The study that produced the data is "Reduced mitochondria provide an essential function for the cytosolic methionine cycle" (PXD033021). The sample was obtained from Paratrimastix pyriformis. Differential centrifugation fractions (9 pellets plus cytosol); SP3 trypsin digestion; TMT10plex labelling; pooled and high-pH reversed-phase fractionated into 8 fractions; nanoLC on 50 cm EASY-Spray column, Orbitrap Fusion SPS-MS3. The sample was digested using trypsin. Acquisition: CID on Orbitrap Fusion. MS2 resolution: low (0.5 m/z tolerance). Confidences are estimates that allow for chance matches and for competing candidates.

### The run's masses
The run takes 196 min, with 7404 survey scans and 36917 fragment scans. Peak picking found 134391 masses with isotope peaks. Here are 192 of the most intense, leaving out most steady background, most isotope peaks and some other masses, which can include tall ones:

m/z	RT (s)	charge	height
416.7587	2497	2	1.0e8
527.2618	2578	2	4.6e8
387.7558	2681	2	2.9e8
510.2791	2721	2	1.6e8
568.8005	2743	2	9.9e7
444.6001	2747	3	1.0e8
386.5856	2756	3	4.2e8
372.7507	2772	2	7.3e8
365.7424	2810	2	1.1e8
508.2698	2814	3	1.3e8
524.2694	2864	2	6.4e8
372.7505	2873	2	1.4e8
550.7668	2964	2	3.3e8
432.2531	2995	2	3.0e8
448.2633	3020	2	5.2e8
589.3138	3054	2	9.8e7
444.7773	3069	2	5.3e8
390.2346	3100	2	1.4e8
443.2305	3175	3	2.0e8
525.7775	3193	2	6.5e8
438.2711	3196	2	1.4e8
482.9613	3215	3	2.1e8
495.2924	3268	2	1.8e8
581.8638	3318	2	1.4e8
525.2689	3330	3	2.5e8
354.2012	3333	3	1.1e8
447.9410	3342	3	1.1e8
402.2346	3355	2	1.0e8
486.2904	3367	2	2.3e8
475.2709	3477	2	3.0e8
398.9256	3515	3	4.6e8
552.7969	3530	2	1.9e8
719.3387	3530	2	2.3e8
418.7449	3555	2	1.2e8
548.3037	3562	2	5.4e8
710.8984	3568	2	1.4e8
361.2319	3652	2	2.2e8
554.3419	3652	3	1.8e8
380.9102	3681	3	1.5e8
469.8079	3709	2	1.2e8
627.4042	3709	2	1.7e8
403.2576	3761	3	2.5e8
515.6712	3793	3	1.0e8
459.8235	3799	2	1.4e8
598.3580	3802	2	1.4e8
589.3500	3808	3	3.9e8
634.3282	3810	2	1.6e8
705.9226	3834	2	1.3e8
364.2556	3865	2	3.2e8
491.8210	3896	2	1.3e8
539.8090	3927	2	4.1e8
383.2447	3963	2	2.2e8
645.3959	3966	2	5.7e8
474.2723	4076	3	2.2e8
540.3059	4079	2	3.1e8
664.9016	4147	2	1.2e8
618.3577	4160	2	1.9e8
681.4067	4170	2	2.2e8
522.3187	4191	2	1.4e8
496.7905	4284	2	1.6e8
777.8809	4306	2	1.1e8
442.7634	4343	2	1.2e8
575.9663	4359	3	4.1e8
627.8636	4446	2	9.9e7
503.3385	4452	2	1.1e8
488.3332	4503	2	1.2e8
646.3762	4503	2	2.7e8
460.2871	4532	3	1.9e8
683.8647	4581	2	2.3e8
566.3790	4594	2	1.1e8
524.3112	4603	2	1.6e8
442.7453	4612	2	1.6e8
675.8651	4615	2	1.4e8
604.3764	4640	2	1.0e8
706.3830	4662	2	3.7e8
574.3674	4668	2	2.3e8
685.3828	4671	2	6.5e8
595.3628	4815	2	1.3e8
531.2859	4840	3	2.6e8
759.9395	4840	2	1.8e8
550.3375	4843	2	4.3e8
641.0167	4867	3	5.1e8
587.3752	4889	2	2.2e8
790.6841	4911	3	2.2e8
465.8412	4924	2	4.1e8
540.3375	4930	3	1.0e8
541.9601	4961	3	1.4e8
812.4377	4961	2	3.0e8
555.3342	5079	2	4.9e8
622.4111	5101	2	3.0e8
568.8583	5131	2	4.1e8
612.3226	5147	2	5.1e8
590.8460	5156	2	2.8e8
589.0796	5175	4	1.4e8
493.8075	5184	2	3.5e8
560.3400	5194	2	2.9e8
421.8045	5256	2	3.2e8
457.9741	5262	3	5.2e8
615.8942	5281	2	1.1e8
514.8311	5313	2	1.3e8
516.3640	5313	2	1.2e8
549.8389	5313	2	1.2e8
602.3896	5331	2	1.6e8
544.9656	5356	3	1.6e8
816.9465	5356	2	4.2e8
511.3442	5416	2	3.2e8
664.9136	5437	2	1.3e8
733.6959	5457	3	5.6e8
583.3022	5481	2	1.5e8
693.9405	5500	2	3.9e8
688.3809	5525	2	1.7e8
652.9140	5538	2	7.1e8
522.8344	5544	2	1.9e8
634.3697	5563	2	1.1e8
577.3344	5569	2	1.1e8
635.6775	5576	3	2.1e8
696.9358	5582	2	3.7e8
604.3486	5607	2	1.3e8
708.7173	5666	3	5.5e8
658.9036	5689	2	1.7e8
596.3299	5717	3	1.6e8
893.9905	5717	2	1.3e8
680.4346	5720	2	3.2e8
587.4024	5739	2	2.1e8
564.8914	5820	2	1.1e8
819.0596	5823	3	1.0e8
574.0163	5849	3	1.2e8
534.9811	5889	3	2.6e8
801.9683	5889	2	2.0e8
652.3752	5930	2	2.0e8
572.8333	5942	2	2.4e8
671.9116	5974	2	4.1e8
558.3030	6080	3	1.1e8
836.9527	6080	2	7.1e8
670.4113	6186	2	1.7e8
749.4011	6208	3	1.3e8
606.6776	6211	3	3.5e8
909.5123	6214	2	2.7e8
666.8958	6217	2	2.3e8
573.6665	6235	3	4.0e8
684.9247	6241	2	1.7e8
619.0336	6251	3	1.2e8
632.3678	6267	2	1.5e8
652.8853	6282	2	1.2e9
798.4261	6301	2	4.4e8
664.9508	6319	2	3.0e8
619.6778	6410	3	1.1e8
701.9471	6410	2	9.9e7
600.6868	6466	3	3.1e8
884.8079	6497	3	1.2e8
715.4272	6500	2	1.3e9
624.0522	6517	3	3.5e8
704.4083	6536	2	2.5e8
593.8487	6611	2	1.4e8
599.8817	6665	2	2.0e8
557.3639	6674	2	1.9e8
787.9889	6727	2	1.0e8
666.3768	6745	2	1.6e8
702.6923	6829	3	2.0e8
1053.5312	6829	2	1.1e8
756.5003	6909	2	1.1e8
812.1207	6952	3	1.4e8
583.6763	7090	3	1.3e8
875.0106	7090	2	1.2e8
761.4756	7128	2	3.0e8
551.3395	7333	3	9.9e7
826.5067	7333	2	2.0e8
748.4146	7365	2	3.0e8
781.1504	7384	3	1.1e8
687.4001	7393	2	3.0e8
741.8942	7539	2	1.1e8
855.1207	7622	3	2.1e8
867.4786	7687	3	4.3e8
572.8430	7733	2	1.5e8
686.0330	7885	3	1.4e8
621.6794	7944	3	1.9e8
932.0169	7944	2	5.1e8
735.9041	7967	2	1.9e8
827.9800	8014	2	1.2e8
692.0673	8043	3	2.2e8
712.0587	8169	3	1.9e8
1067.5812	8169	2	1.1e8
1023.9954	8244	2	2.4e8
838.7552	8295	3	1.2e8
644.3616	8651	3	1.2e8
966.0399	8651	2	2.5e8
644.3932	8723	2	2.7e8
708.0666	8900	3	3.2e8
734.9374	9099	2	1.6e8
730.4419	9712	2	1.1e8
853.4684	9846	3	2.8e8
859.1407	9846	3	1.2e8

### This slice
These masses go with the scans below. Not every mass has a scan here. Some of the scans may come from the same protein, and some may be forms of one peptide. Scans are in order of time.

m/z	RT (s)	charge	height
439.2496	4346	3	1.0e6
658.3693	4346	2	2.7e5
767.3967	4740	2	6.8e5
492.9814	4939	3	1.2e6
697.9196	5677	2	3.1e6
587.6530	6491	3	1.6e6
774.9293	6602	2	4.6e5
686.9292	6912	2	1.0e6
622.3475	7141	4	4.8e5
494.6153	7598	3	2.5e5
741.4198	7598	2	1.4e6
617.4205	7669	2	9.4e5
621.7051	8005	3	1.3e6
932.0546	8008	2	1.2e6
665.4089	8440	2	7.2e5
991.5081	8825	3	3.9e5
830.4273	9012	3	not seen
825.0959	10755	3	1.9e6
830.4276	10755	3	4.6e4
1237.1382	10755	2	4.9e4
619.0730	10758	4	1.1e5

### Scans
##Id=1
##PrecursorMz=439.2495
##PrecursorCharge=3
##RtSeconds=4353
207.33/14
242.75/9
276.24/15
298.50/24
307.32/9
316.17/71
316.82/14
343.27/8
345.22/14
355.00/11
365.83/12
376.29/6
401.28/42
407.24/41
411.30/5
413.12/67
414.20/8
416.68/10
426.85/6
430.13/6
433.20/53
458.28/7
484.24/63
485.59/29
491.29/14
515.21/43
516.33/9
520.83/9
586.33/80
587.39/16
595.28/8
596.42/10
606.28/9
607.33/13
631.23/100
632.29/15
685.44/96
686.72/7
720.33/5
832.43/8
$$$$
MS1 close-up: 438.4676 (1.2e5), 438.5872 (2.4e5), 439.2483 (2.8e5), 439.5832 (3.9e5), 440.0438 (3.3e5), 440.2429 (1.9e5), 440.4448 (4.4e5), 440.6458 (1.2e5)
Marked peaks:
  276.24 y(2)
  413.12 y(3)
  207.33 y(3)^2+
  484.24 y(4)
  242.75 y(4)^2+
  631.23 y(5)
  316.17 y(5)^2+
  365.83 y(6)^2+
  401.28 y(7)^2+
  515.21 b(3)
  586.33 b(4)
  685.44 b(5)
  832.43 b(6)
  416.68 b(6)^2+
  520.83 b(8)^2+
  307.32 y(5)-18^2+
  343.27 b(1) or b(5)^2+
  433.20 p-18^3+
  414.20 y(3) M+1
  516.33 b(3) M+1
  587.39 b(4) M+1
  632.29 y(5) M+1
Assignment: [+229.1629]-LGDAVFAHTR (99%)
Source protein: CYRIA/CYRIB Rac1 binding domain-containing protein (PAPYR_10891, A0ABQ8UC67)

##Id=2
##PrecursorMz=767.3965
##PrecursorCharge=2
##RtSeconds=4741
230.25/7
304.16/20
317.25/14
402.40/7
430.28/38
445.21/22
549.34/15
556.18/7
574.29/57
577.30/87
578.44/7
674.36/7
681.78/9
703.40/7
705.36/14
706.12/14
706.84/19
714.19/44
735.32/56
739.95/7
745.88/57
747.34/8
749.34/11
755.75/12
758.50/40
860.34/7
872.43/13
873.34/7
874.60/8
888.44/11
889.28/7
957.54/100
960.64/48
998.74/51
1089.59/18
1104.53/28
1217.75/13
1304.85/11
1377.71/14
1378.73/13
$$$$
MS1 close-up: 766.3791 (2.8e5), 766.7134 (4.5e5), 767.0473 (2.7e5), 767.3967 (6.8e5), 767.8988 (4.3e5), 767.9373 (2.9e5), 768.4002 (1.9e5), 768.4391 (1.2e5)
Marked peaks:
  445.21 y(4)
  574.29 y(5)
  860.34 y(8)
  957.54 y(9)
  1104.53 y(10)
  1217.75 y(11)
  317.25 b(1)
  430.28 b(2)
  577.30 b(3)
  674.36 b(4)
  960.64 b(7)
  1089.59 b(8)
  556.18 y(5)-18
  549.34 a(3)
  703.40 a(5)
  758.50 p-18^2+
  578.44 b(3) M+1
Assignment: [+229.1629]-SLFPGNDEAQAR (99%)
Source protein: Glutathione S-transferase 1 (PAPYR_2069, A0ABQ8UQQ1)

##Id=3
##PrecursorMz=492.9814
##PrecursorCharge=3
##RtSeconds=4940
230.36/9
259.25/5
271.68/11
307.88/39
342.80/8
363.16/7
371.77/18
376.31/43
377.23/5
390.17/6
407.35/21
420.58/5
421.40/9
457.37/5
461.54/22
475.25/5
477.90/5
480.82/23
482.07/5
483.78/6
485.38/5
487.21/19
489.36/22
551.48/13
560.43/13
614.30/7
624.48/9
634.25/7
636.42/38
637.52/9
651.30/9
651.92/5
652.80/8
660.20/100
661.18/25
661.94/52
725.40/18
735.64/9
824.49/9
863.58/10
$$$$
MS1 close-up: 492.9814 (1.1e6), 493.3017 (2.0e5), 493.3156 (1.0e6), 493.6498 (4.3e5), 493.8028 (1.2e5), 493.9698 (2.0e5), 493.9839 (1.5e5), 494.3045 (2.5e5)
Marked peaks:
  376.31 y(1)
  489.36 y(2)
  636.42 y(3)
  735.64 y(4)
  863.58 y(5)
  614.30 b(3)
  307.88 b(3)^2+
  371.77 b(4)^2+
  421.40 b(5)^2+
  551.48 b(7)^2+
  480.82 y(6)-18^2+
  725.40 b(4)-17
  824.49 b(5)-17
  487.21 p-18^3+
  377.23 y(1) M+1
  637.52 y(3) M+1
Assignment: [+229.1629]-IRDQVFLK[+229.1629] (99%)
Source protein: CYRIA/CYRIB Rac1 binding domain-containing protein (PAPYR_10891, A0ABQ8UC67)

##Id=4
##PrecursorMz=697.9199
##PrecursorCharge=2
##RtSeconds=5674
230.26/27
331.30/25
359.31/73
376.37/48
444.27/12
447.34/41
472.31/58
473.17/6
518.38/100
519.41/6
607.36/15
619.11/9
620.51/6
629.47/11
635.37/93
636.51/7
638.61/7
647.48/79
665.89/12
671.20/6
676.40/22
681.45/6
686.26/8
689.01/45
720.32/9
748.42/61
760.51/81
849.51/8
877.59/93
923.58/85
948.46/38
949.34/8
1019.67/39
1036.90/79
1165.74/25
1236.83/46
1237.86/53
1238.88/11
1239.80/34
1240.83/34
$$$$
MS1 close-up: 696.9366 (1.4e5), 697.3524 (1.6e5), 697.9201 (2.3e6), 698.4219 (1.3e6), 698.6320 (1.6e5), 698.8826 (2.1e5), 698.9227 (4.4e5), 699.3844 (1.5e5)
Marked peaks:
  376.37 y(1)
  447.34 y(2)
  518.38 y(3)
  647.48 y(4)
  760.51 y(5)
  923.58 y(6)
  1036.90 y(7)
  359.31 b(1)
  472.31 b(2)
  635.37 b(3)
  748.42 b(4)
  877.59 b(5)
  948.46 b(6)
  1019.67 b(7)
  629.47 y(4)-18
  331.30 a(1)
  444.27 a(2)
  607.36 a(3)
  849.51 a(5)
  689.01 p-18^2+
  473.17 b(2) M+1
  519.41 y(3) M+1
  636.51 b(3) M+1
  949.34 b(6) M+1
Assignment: [+229.1629]-ELYLEAAK[+229.1629] (99%)
Source protein: CYRIA/CYRIB Rac1 binding domain-containing protein (PAPYR_10891, A0ABQ8UC67)

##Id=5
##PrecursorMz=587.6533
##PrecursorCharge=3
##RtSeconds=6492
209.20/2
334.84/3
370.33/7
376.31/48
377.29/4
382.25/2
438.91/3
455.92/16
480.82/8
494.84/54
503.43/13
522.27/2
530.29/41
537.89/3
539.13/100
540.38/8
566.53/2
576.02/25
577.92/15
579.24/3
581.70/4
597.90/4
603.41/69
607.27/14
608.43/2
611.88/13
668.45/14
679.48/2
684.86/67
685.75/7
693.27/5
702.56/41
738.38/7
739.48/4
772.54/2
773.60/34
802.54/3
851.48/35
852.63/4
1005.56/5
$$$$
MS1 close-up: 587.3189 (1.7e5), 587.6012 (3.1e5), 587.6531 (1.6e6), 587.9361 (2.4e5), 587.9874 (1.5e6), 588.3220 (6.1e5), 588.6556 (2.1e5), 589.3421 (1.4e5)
Marked peaks:
  376.31 y(1)
  539.13 y(2)
  702.56 y(3)
  773.60 y(4)
  455.92 y(5)^2+
  577.92 y(7)^2+
  607.27 b(3)
  738.38 b(4)
  851.48 b(5)
  494.84 b(6)^2+
  530.29 b(7)^2+
  611.88 b(8)^2+
  693.27 b(9)^2+
  503.43 y(6)-18^2+
  579.24 a(3)
  581.70 p-18^3+
  377.29 y(1) M+1
  608.43 b(3) M+1
  739.48 b(4) M+1
  852.63 b(5) M+1
Assignment: [+229.1629]-VYDMLHAYYK[+229.1629] (99%)
Source protein: MYND-type domain-containing protein (PAPYR_369, A0ABQ8UVK3)

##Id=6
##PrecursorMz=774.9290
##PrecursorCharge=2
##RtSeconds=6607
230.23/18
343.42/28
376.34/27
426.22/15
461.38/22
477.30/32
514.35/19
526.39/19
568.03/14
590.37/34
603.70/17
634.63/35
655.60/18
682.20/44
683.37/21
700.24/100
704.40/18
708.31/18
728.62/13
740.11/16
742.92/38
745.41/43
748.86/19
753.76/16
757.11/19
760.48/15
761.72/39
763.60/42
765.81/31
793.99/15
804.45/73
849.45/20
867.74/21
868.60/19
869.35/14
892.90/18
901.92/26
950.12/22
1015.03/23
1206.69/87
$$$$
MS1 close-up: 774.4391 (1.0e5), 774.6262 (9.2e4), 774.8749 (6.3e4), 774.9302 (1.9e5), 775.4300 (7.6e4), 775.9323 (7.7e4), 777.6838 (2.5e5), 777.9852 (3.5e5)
Marked peaks:
  376.34 y(1)
  849.45 y(5)
  1206.69 y(8)
  603.70 y(8)^2+
  343.42 b(1)
  700.24 b(4)
  765.81 p-18^2+
Assignment: [+229.1629]-IPMEGWTEK[+229.1629] (85%); something else (15%)
Source protein: Glutathione S-transferase 1 (PAPYR_2069, A0ABQ8UQQ1)

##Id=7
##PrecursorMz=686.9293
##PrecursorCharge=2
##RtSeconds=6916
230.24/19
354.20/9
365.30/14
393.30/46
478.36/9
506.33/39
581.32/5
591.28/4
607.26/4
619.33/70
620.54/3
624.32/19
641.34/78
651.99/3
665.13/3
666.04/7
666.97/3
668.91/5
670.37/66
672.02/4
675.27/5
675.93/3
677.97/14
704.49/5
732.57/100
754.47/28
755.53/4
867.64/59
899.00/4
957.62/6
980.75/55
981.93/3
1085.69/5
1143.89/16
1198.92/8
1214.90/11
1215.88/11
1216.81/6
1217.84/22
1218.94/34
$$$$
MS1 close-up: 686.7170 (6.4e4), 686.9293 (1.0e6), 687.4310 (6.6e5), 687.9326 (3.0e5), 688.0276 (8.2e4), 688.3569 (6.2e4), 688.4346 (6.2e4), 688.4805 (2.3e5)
Marked peaks:
  641.34 y(5)
  754.47 y(6)
  867.64 y(7)
  980.75 y(8)
  393.30 b(1)
  506.33 b(2)
  619.33 b(3)
  732.57 b(4)
  957.62 b(6)
  1085.69 b(7)
  1198.92 b(8)
  624.32 y(5)-17
  365.30 a(1)
  478.36 a(2)
  591.28 a(3)
  704.49 a(4)
  677.97 p-18^2+
  755.53 y(6) M+1
  981.93 y(8) M+1
Assignment: [+229.1629]-YILIPQQLR (99%)
Source protein: DEAD-box ATP-dependent RNA helicase 36 (PAPYR_1200, A0ABQ8UUC5)

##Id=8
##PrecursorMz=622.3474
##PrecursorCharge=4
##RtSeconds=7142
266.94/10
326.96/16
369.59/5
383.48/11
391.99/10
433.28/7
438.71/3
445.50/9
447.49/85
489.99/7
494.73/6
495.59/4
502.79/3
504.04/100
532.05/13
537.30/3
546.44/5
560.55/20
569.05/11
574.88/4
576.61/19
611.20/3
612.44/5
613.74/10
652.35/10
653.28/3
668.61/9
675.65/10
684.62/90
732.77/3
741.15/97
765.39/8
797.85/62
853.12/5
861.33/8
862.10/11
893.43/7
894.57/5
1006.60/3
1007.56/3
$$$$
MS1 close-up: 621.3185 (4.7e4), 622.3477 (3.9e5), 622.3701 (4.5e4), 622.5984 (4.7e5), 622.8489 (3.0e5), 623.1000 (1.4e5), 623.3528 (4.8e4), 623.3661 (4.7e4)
Marked peaks:
  266.94 y(2)^2+
  445.50 y(5)^2+
  502.79 y(6)^2+
  576.61 y(7)^2+
  684.62 y(9)^2+
  741.15 y(10)^2+
  797.85 y(11)^2+
  861.33 y(12)^2+
  612.44 y(13)^3+
  537.30 b(3)
  652.35 b(4)
  326.96 b(4)^2+
  765.39 b(5)
  383.48 b(5)^2+
  893.43 b(6)
  447.49 b(6)^2+
  1006.60 b(7)
  504.04 b(7)^2+
  560.55 b(8)^2+
  668.61 b(10)^2+
  532.05 y(11)^3+ or y(2)
  675.65 y(9)-18^2+ or y(9)-17^2+
  653.28 b(4) M+1
Assignment: [+229.1629]-HVADLQLIESFDELDK[+229.1629]R (99%)
Source protein: DEAD-box ATP-dependent RNA helicase 36 (PAPYR_1200, A0ABQ8UUC5)

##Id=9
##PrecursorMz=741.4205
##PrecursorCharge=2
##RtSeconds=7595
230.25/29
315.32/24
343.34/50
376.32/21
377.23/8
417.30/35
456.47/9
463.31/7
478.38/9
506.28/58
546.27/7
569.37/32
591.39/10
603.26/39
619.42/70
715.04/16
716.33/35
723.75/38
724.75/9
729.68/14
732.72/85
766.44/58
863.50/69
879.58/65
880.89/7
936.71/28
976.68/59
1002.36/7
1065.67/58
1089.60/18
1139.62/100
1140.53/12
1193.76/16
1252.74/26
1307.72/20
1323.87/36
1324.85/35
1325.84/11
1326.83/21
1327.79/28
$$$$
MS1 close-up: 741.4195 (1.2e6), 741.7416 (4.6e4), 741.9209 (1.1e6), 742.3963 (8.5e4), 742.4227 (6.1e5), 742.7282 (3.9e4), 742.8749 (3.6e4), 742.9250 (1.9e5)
Marked peaks:
  417.30 y(3)
  546.27 y(4)
  603.26 y(5)
  716.33 y(6)
  863.50 y(7)
  976.68 y(8)
  1139.62 y(9)
  343.34 b(1)
  506.28 b(2)
  619.42 b(3)
  766.44 b(4)
  879.58 b(5)
  936.71 b(6)
  1065.67 b(7)
  1193.76 b(8)
  1307.72 b(9)
  315.32 a(1)
  478.38 a(2)
  591.39 a(3)
  732.72 p-18^2+
  1140.53 y(9) M+1
Assignment: [+229.1629]-LYLFLGEQNR (99%)
Source protein: CYRIA/CYRIB Rac1 binding domain-containing protein (PAPYR_10891, A0ABQ8UC67)

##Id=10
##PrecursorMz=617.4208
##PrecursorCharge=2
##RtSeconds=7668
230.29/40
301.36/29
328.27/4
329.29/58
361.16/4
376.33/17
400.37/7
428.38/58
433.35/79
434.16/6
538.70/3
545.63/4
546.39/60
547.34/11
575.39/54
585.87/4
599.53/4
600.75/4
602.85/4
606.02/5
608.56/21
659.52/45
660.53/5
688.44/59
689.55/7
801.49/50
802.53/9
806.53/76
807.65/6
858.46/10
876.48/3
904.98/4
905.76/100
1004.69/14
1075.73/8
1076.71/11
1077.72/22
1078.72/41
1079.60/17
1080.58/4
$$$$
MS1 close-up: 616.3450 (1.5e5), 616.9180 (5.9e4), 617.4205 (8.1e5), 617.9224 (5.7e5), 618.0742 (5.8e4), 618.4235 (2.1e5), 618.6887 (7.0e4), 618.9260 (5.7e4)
Marked peaks:
  376.33 y(1)
  433.35 y(2)
  546.39 y(3)
  659.52 y(4)
  806.53 y(5)
  905.76 y(6)
  329.29 b(1)
  428.38 b(2)
  575.39 b(3)
  688.44 b(4)
  801.49 b(5)
  858.46 b(6)
  301.36 a(1)
  400.37 a(2)
  608.56 p-18^2+
  434.16 y(2) M+1
  689.55 b(4) M+1
  802.53 b(5) M+1
  807.65 y(5) M+1
Assignment: [+229.1629]-VVFLLGK[+229.1629] (99%)
Source protein: TAR RNA loop binding protein (PAPYR_5422, A0ABQ8UJA2)

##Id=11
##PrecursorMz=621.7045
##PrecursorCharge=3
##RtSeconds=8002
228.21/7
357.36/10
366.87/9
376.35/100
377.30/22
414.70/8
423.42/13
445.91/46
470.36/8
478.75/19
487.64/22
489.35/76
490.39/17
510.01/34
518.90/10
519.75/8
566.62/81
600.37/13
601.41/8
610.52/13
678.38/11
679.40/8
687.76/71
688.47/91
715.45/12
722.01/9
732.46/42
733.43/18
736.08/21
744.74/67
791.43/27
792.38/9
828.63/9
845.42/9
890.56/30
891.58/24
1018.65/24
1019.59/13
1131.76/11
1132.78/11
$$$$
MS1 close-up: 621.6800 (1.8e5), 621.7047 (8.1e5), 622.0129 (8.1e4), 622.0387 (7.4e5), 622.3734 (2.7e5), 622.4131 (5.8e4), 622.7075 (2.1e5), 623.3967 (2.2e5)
Marked peaks:
  376.35 y(1)
  489.35 y(2)
  732.46 y(4)
  366.87 y(4)^2+
  845.42 y(5)
  423.42 y(5)^2+
  487.64 y(6)^2+
  736.08 y(11)^2+
  678.38 b(4)
  791.43 b(5)
  890.56 b(6)
  445.91 b(6)^2+
  1018.65 b(7)
  510.01 b(7)^2+
  1131.76 b(8)
  566.62 b(8)^2+
  687.76 b(10)^2+
  744.74 b(11)^2+
  600.37 y(3)-18
  715.45 y(4)-17
  828.63 y(5)-17
  377.30 y(1) M+1
  490.39 y(2) M+1
  733.43 y(4) M+1
  792.38 b(5) M+1
  1019.59 b(7) M+1
Assignment: [+229.1629]-YLDGLVQINEIK[+229.1629] (99%)
Source protein: CYRIA/CYRIB Rac1 binding domain-containing protein (PAPYR_10891, A0ABQ8UC67)

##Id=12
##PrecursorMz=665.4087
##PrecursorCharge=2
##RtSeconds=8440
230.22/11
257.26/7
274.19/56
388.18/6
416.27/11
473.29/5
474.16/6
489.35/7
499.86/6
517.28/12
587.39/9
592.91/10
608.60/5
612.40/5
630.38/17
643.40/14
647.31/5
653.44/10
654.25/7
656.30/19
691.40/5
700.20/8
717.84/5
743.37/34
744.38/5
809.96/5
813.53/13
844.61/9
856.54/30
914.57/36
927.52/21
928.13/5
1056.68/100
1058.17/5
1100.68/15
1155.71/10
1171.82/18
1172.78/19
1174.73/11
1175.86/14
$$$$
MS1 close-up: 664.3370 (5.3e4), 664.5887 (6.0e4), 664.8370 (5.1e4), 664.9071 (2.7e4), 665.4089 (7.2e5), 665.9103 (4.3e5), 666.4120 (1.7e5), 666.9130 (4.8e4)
Marked peaks:
  274.19 y(2)
  474.16 y(4)
  587.39 y(5)
  813.53 y(7)
  914.57 y(8)
  416.27 b(1)
  517.28 b(2)
  630.38 b(3)
  743.37 b(4)
  856.54 b(5)
  927.52 b(6)
  1056.68 b(7)
  1155.71 b(8)
  257.26 y(2)-17
  612.40 b(3)-18
  388.18 a(1)
  489.35 a(2)
  656.30 p-18^2+
  744.38 b(4) M+1
Assignment: [+229.1629]-WTLLLAEVR (99%)
Source protein: CYRIA/CYRIB Rac1 binding domain-containing protein (PAPYR_10891, A0ABQ8UC67)

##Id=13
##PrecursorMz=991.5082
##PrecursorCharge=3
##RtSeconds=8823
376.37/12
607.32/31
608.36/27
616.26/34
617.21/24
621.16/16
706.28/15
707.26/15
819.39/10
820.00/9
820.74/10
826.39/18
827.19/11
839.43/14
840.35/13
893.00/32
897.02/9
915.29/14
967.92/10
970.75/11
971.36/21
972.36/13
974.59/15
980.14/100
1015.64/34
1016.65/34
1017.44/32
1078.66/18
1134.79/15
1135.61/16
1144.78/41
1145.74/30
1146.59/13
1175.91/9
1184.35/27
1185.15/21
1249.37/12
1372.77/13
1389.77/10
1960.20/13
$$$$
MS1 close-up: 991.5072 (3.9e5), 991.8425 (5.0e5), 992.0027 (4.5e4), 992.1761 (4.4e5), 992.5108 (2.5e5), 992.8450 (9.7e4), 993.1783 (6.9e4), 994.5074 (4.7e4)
Marked peaks:
  607.32 y(5)
  706.28 y(6)
  819.39 y(7)
  1015.64 y(9)
  1144.78 y(10)
  616.26 b(4)
  826.39 b(6)
  915.29 b(15)^2+
  970.75 b(16)-18^2+
  827.19 b(6) M+1
  1145.74 y(10) M+1
Assignment: [+229.1629]-SGLEPLSQQASEEDQEPVLVEVFGR (90%)
Source protein: TAR RNA loop binding protein (PAPYR_5422, A0ABQ8UJA2)

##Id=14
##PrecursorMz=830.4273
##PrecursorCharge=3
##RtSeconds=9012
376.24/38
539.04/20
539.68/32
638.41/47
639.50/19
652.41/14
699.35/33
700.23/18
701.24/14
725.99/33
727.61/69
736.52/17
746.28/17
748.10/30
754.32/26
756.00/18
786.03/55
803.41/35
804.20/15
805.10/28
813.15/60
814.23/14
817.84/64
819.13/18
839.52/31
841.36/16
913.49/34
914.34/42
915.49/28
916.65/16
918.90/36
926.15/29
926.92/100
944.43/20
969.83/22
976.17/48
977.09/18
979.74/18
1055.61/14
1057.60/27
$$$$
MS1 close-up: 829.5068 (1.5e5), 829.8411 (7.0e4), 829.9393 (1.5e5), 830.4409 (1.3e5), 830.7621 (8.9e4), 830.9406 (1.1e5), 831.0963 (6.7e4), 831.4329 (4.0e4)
Marked peaks:
  376.24 y(1)
  638.41 y(3)
  979.74 y(6)
  699.35 b(11)^2+
  756.00 b(12)^2+
  813.15 b(13)^2+
  926.92 b(15)^2+
  976.17 b(16)^2+
  1057.60 b(17)^2+
  639.50 y(3) M+1
Assignment: [+229.1629]-ADAM[+15.9949]TEAAEDFLNNIVYK[+229.1629] (90%)
Source protein: Glutathione S-transferase 1 (PAPYR_2069, A0ABQ8UQQ1)

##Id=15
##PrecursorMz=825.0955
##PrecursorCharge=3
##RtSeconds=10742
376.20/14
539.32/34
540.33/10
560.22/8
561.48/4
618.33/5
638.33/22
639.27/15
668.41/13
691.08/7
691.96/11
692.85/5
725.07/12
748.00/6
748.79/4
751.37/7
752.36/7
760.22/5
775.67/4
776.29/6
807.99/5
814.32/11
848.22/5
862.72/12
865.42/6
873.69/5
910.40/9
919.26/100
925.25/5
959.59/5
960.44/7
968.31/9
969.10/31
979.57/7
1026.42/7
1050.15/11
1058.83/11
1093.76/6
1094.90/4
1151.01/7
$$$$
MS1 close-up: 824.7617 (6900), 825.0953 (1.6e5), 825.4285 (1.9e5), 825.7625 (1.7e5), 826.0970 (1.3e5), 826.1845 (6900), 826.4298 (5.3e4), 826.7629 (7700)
Compared with scan 14, the neutral mass is about 16.00 Da lighter. Shared peaks include scan 14's y(1), y(3) and y(6). Moved by the same mass, divided by the ion's charge: scan 14's b(12)^2+ to 748.00, b(16)^2+ to 968.31.
Marked peaks:
  376.20 y(1)
  539.32 y(2)
  638.33 y(3)
  751.37 y(4)
  865.42 y(5)
  979.57 y(6)
  618.33 b(4)
  848.22 b(6)
  919.26 b(7)
  560.22 b(9)^2+
  748.00 b(12)^2+
  968.31 b(16)^2+
  540.33 y(2) M+1
Assignment: [+229.1629]-ADAMTEAAEDFLNNIVYK[+229.1629] (99%)
Source protein: Glutathione S-transferase 1 (PAPYR_2069, A0ABQ8UQQ1)

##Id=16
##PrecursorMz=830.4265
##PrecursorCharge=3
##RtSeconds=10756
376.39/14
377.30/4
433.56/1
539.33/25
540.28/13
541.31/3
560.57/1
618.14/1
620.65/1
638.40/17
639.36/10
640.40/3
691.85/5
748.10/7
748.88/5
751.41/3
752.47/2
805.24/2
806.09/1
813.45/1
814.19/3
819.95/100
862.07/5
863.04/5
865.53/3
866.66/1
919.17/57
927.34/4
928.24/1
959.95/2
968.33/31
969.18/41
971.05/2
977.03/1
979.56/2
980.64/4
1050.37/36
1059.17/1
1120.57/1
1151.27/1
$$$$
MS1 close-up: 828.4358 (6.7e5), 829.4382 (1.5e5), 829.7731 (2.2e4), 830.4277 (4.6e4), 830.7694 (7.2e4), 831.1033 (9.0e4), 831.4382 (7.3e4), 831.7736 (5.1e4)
Compared with scan 15, this peptide measures about 15.99 Da heavier. Recurring here: that scan's y(2), y(3), y(4), y(5) and y(6).
Marked peaks:
  539.33 y(2)
  638.40 y(3)
  751.41 y(4)
  865.53 y(5)
  979.56 y(6)
  376.39 y(1) or y(4)^2+
  866.66 y(5) M+1
Assignment: [+229.1629]-ADAM[+15.9949]TEAAEDFLNNIVYK[+229.1629] (99%)
Source protein: Glutathione S-transferase 1 (PAPYR_2069, A0ABQ8UQQ1)

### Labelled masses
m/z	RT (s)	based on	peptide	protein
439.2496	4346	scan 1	[+229.1629]-LGDAVFAHTR	CYRIA/CYRIB Rac1 binding domain-containing protein (A0ABQ8UC67)
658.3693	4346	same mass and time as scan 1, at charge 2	[+229.1629]-LGDAVFAHTR	CYRIA/CYRIB Rac1 binding domain-containing protein (A0ABQ8UC67)
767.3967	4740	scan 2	[+229.1629]-SLFPGNDEAQAR	Glutathione S-transferase 1 (A0ABQ8UQQ1)
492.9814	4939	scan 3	[+229.1629]-IRDQVFLK[+229.1629]	CYRIA/CYRIB Rac1 binding domain-containing protein (A0ABQ8UC67)
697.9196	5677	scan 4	[+229.1629]-ELYLEAAK[+229.1629]	CYRIA/CYRIB Rac1 binding domain-containing protein (A0ABQ8UC67)
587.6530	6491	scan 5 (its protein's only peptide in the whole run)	[+229.1629]-VYDMLHAYYK[+229.1629]	MYND-type domain-containing protein (A0ABQ8UVK3) (rests on one peptide)
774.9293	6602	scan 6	[+229.1629]-IPMEGWTEK[+229.1629]	Glutathione S-transferase 1 (A0ABQ8UQQ1)
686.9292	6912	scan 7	[+229.1629]-YILIPQQLR	DEAD-box ATP-dependent RNA helicase 36 (A0ABQ8UUC5)
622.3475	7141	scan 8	[+229.1629]-HVADLQLIESFDELDK[+229.1629]R	DEAD-box ATP-dependent RNA helicase 36 (A0ABQ8UUC5)
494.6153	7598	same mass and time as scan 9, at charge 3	[+229.1629]-LYLFLGEQNR	CYRIA/CYRIB Rac1 binding domain-containing protein (A0ABQ8UC67)
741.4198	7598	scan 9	[+229.1629]-LYLFLGEQNR	CYRIA/CYRIB Rac1 binding domain-containing protein (A0ABQ8UC67)
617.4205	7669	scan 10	[+229.1629]-VVFLLGK[+229.1629]	TAR RNA loop binding protein (A0ABQ8UJA2)
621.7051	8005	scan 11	[+229.1629]-YLDGLVQINEIK[+229.1629]	CYRIA/CYRIB Rac1 binding domain-containing protein (A0ABQ8UC67)
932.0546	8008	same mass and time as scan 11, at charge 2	[+229.1629]-YLDGLVQINEIK[+229.1629]	CYRIA/CYRIB Rac1 binding domain-containing protein (A0ABQ8UC67)
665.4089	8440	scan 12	[+229.1629]-WTLLLAEVR	CYRIA/CYRIB Rac1 binding domain-containing protein (A0ABQ8UC67)
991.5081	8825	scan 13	[+229.1629]-SGLEPLSQQASEEDQEPVLVEVFGR	TAR RNA loop binding protein (A0ABQ8UJA2)
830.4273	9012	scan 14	[+229.1629]-ADAM[+15.9949]TEAAEDFLNNIVYK[+229.1629]	Glutathione S-transferase 1 (A0ABQ8UQQ1)
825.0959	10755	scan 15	[+229.1629]-ADAMTEAAEDFLNNIVYK[+229.1629]	Glutathione S-transferase 1 (A0ABQ8UQQ1)
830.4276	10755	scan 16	[+229.1629]-ADAM[+15.9949]TEAAEDFLNNIVYK[+229.1629]	Glutathione S-transferase 1 (A0ABQ8UQQ1)
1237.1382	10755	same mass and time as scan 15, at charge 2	[+229.1629]-ADAMTEAAEDFLNNIVYK[+229.1629]	Glutathione S-transferase 1 (A0ABQ8UQQ1)
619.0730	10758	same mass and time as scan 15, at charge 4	[+229.1629]-ADAMTEAAEDFLNNIVYK[+229.1629]	Glutathione S-transferase 1 (A0ABQ8UQQ1)

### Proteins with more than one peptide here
- Scans 1, 3, 4, 9, 11 and 12: 6 peptides of CYRIA/CYRIB Rac1 binding domain-containing protein (PAPYR_10891, A0ABQ8UC67). These scans cover residues 112-119, 155-166, 197-206, 413-421, 706-713 and 814-823 of its 1400 residues.
- Scans 2, 6, 14, 15 and 16: 3 peptides of Glutathione S-transferase 1 (PAPYR_2069, A0ABQ8UQQ1). These scans cover residues 61-69 and 105-134 of its 228 residues.
- Scans 7 and 8: 2 peptides of DEAD-box ATP-dependent RNA helicase 36 (PAPYR_1200, A0ABQ8UUC5). These scans cover residues 350-358 and 518-534 of its 935 residues.
- Scans 10 and 13: 2 peptides of TAR RNA loop binding protein (PAPYR_5422, A0ABQ8UJA2). These scans cover residues 827-851 and 1664-1670 of its 1726 residues.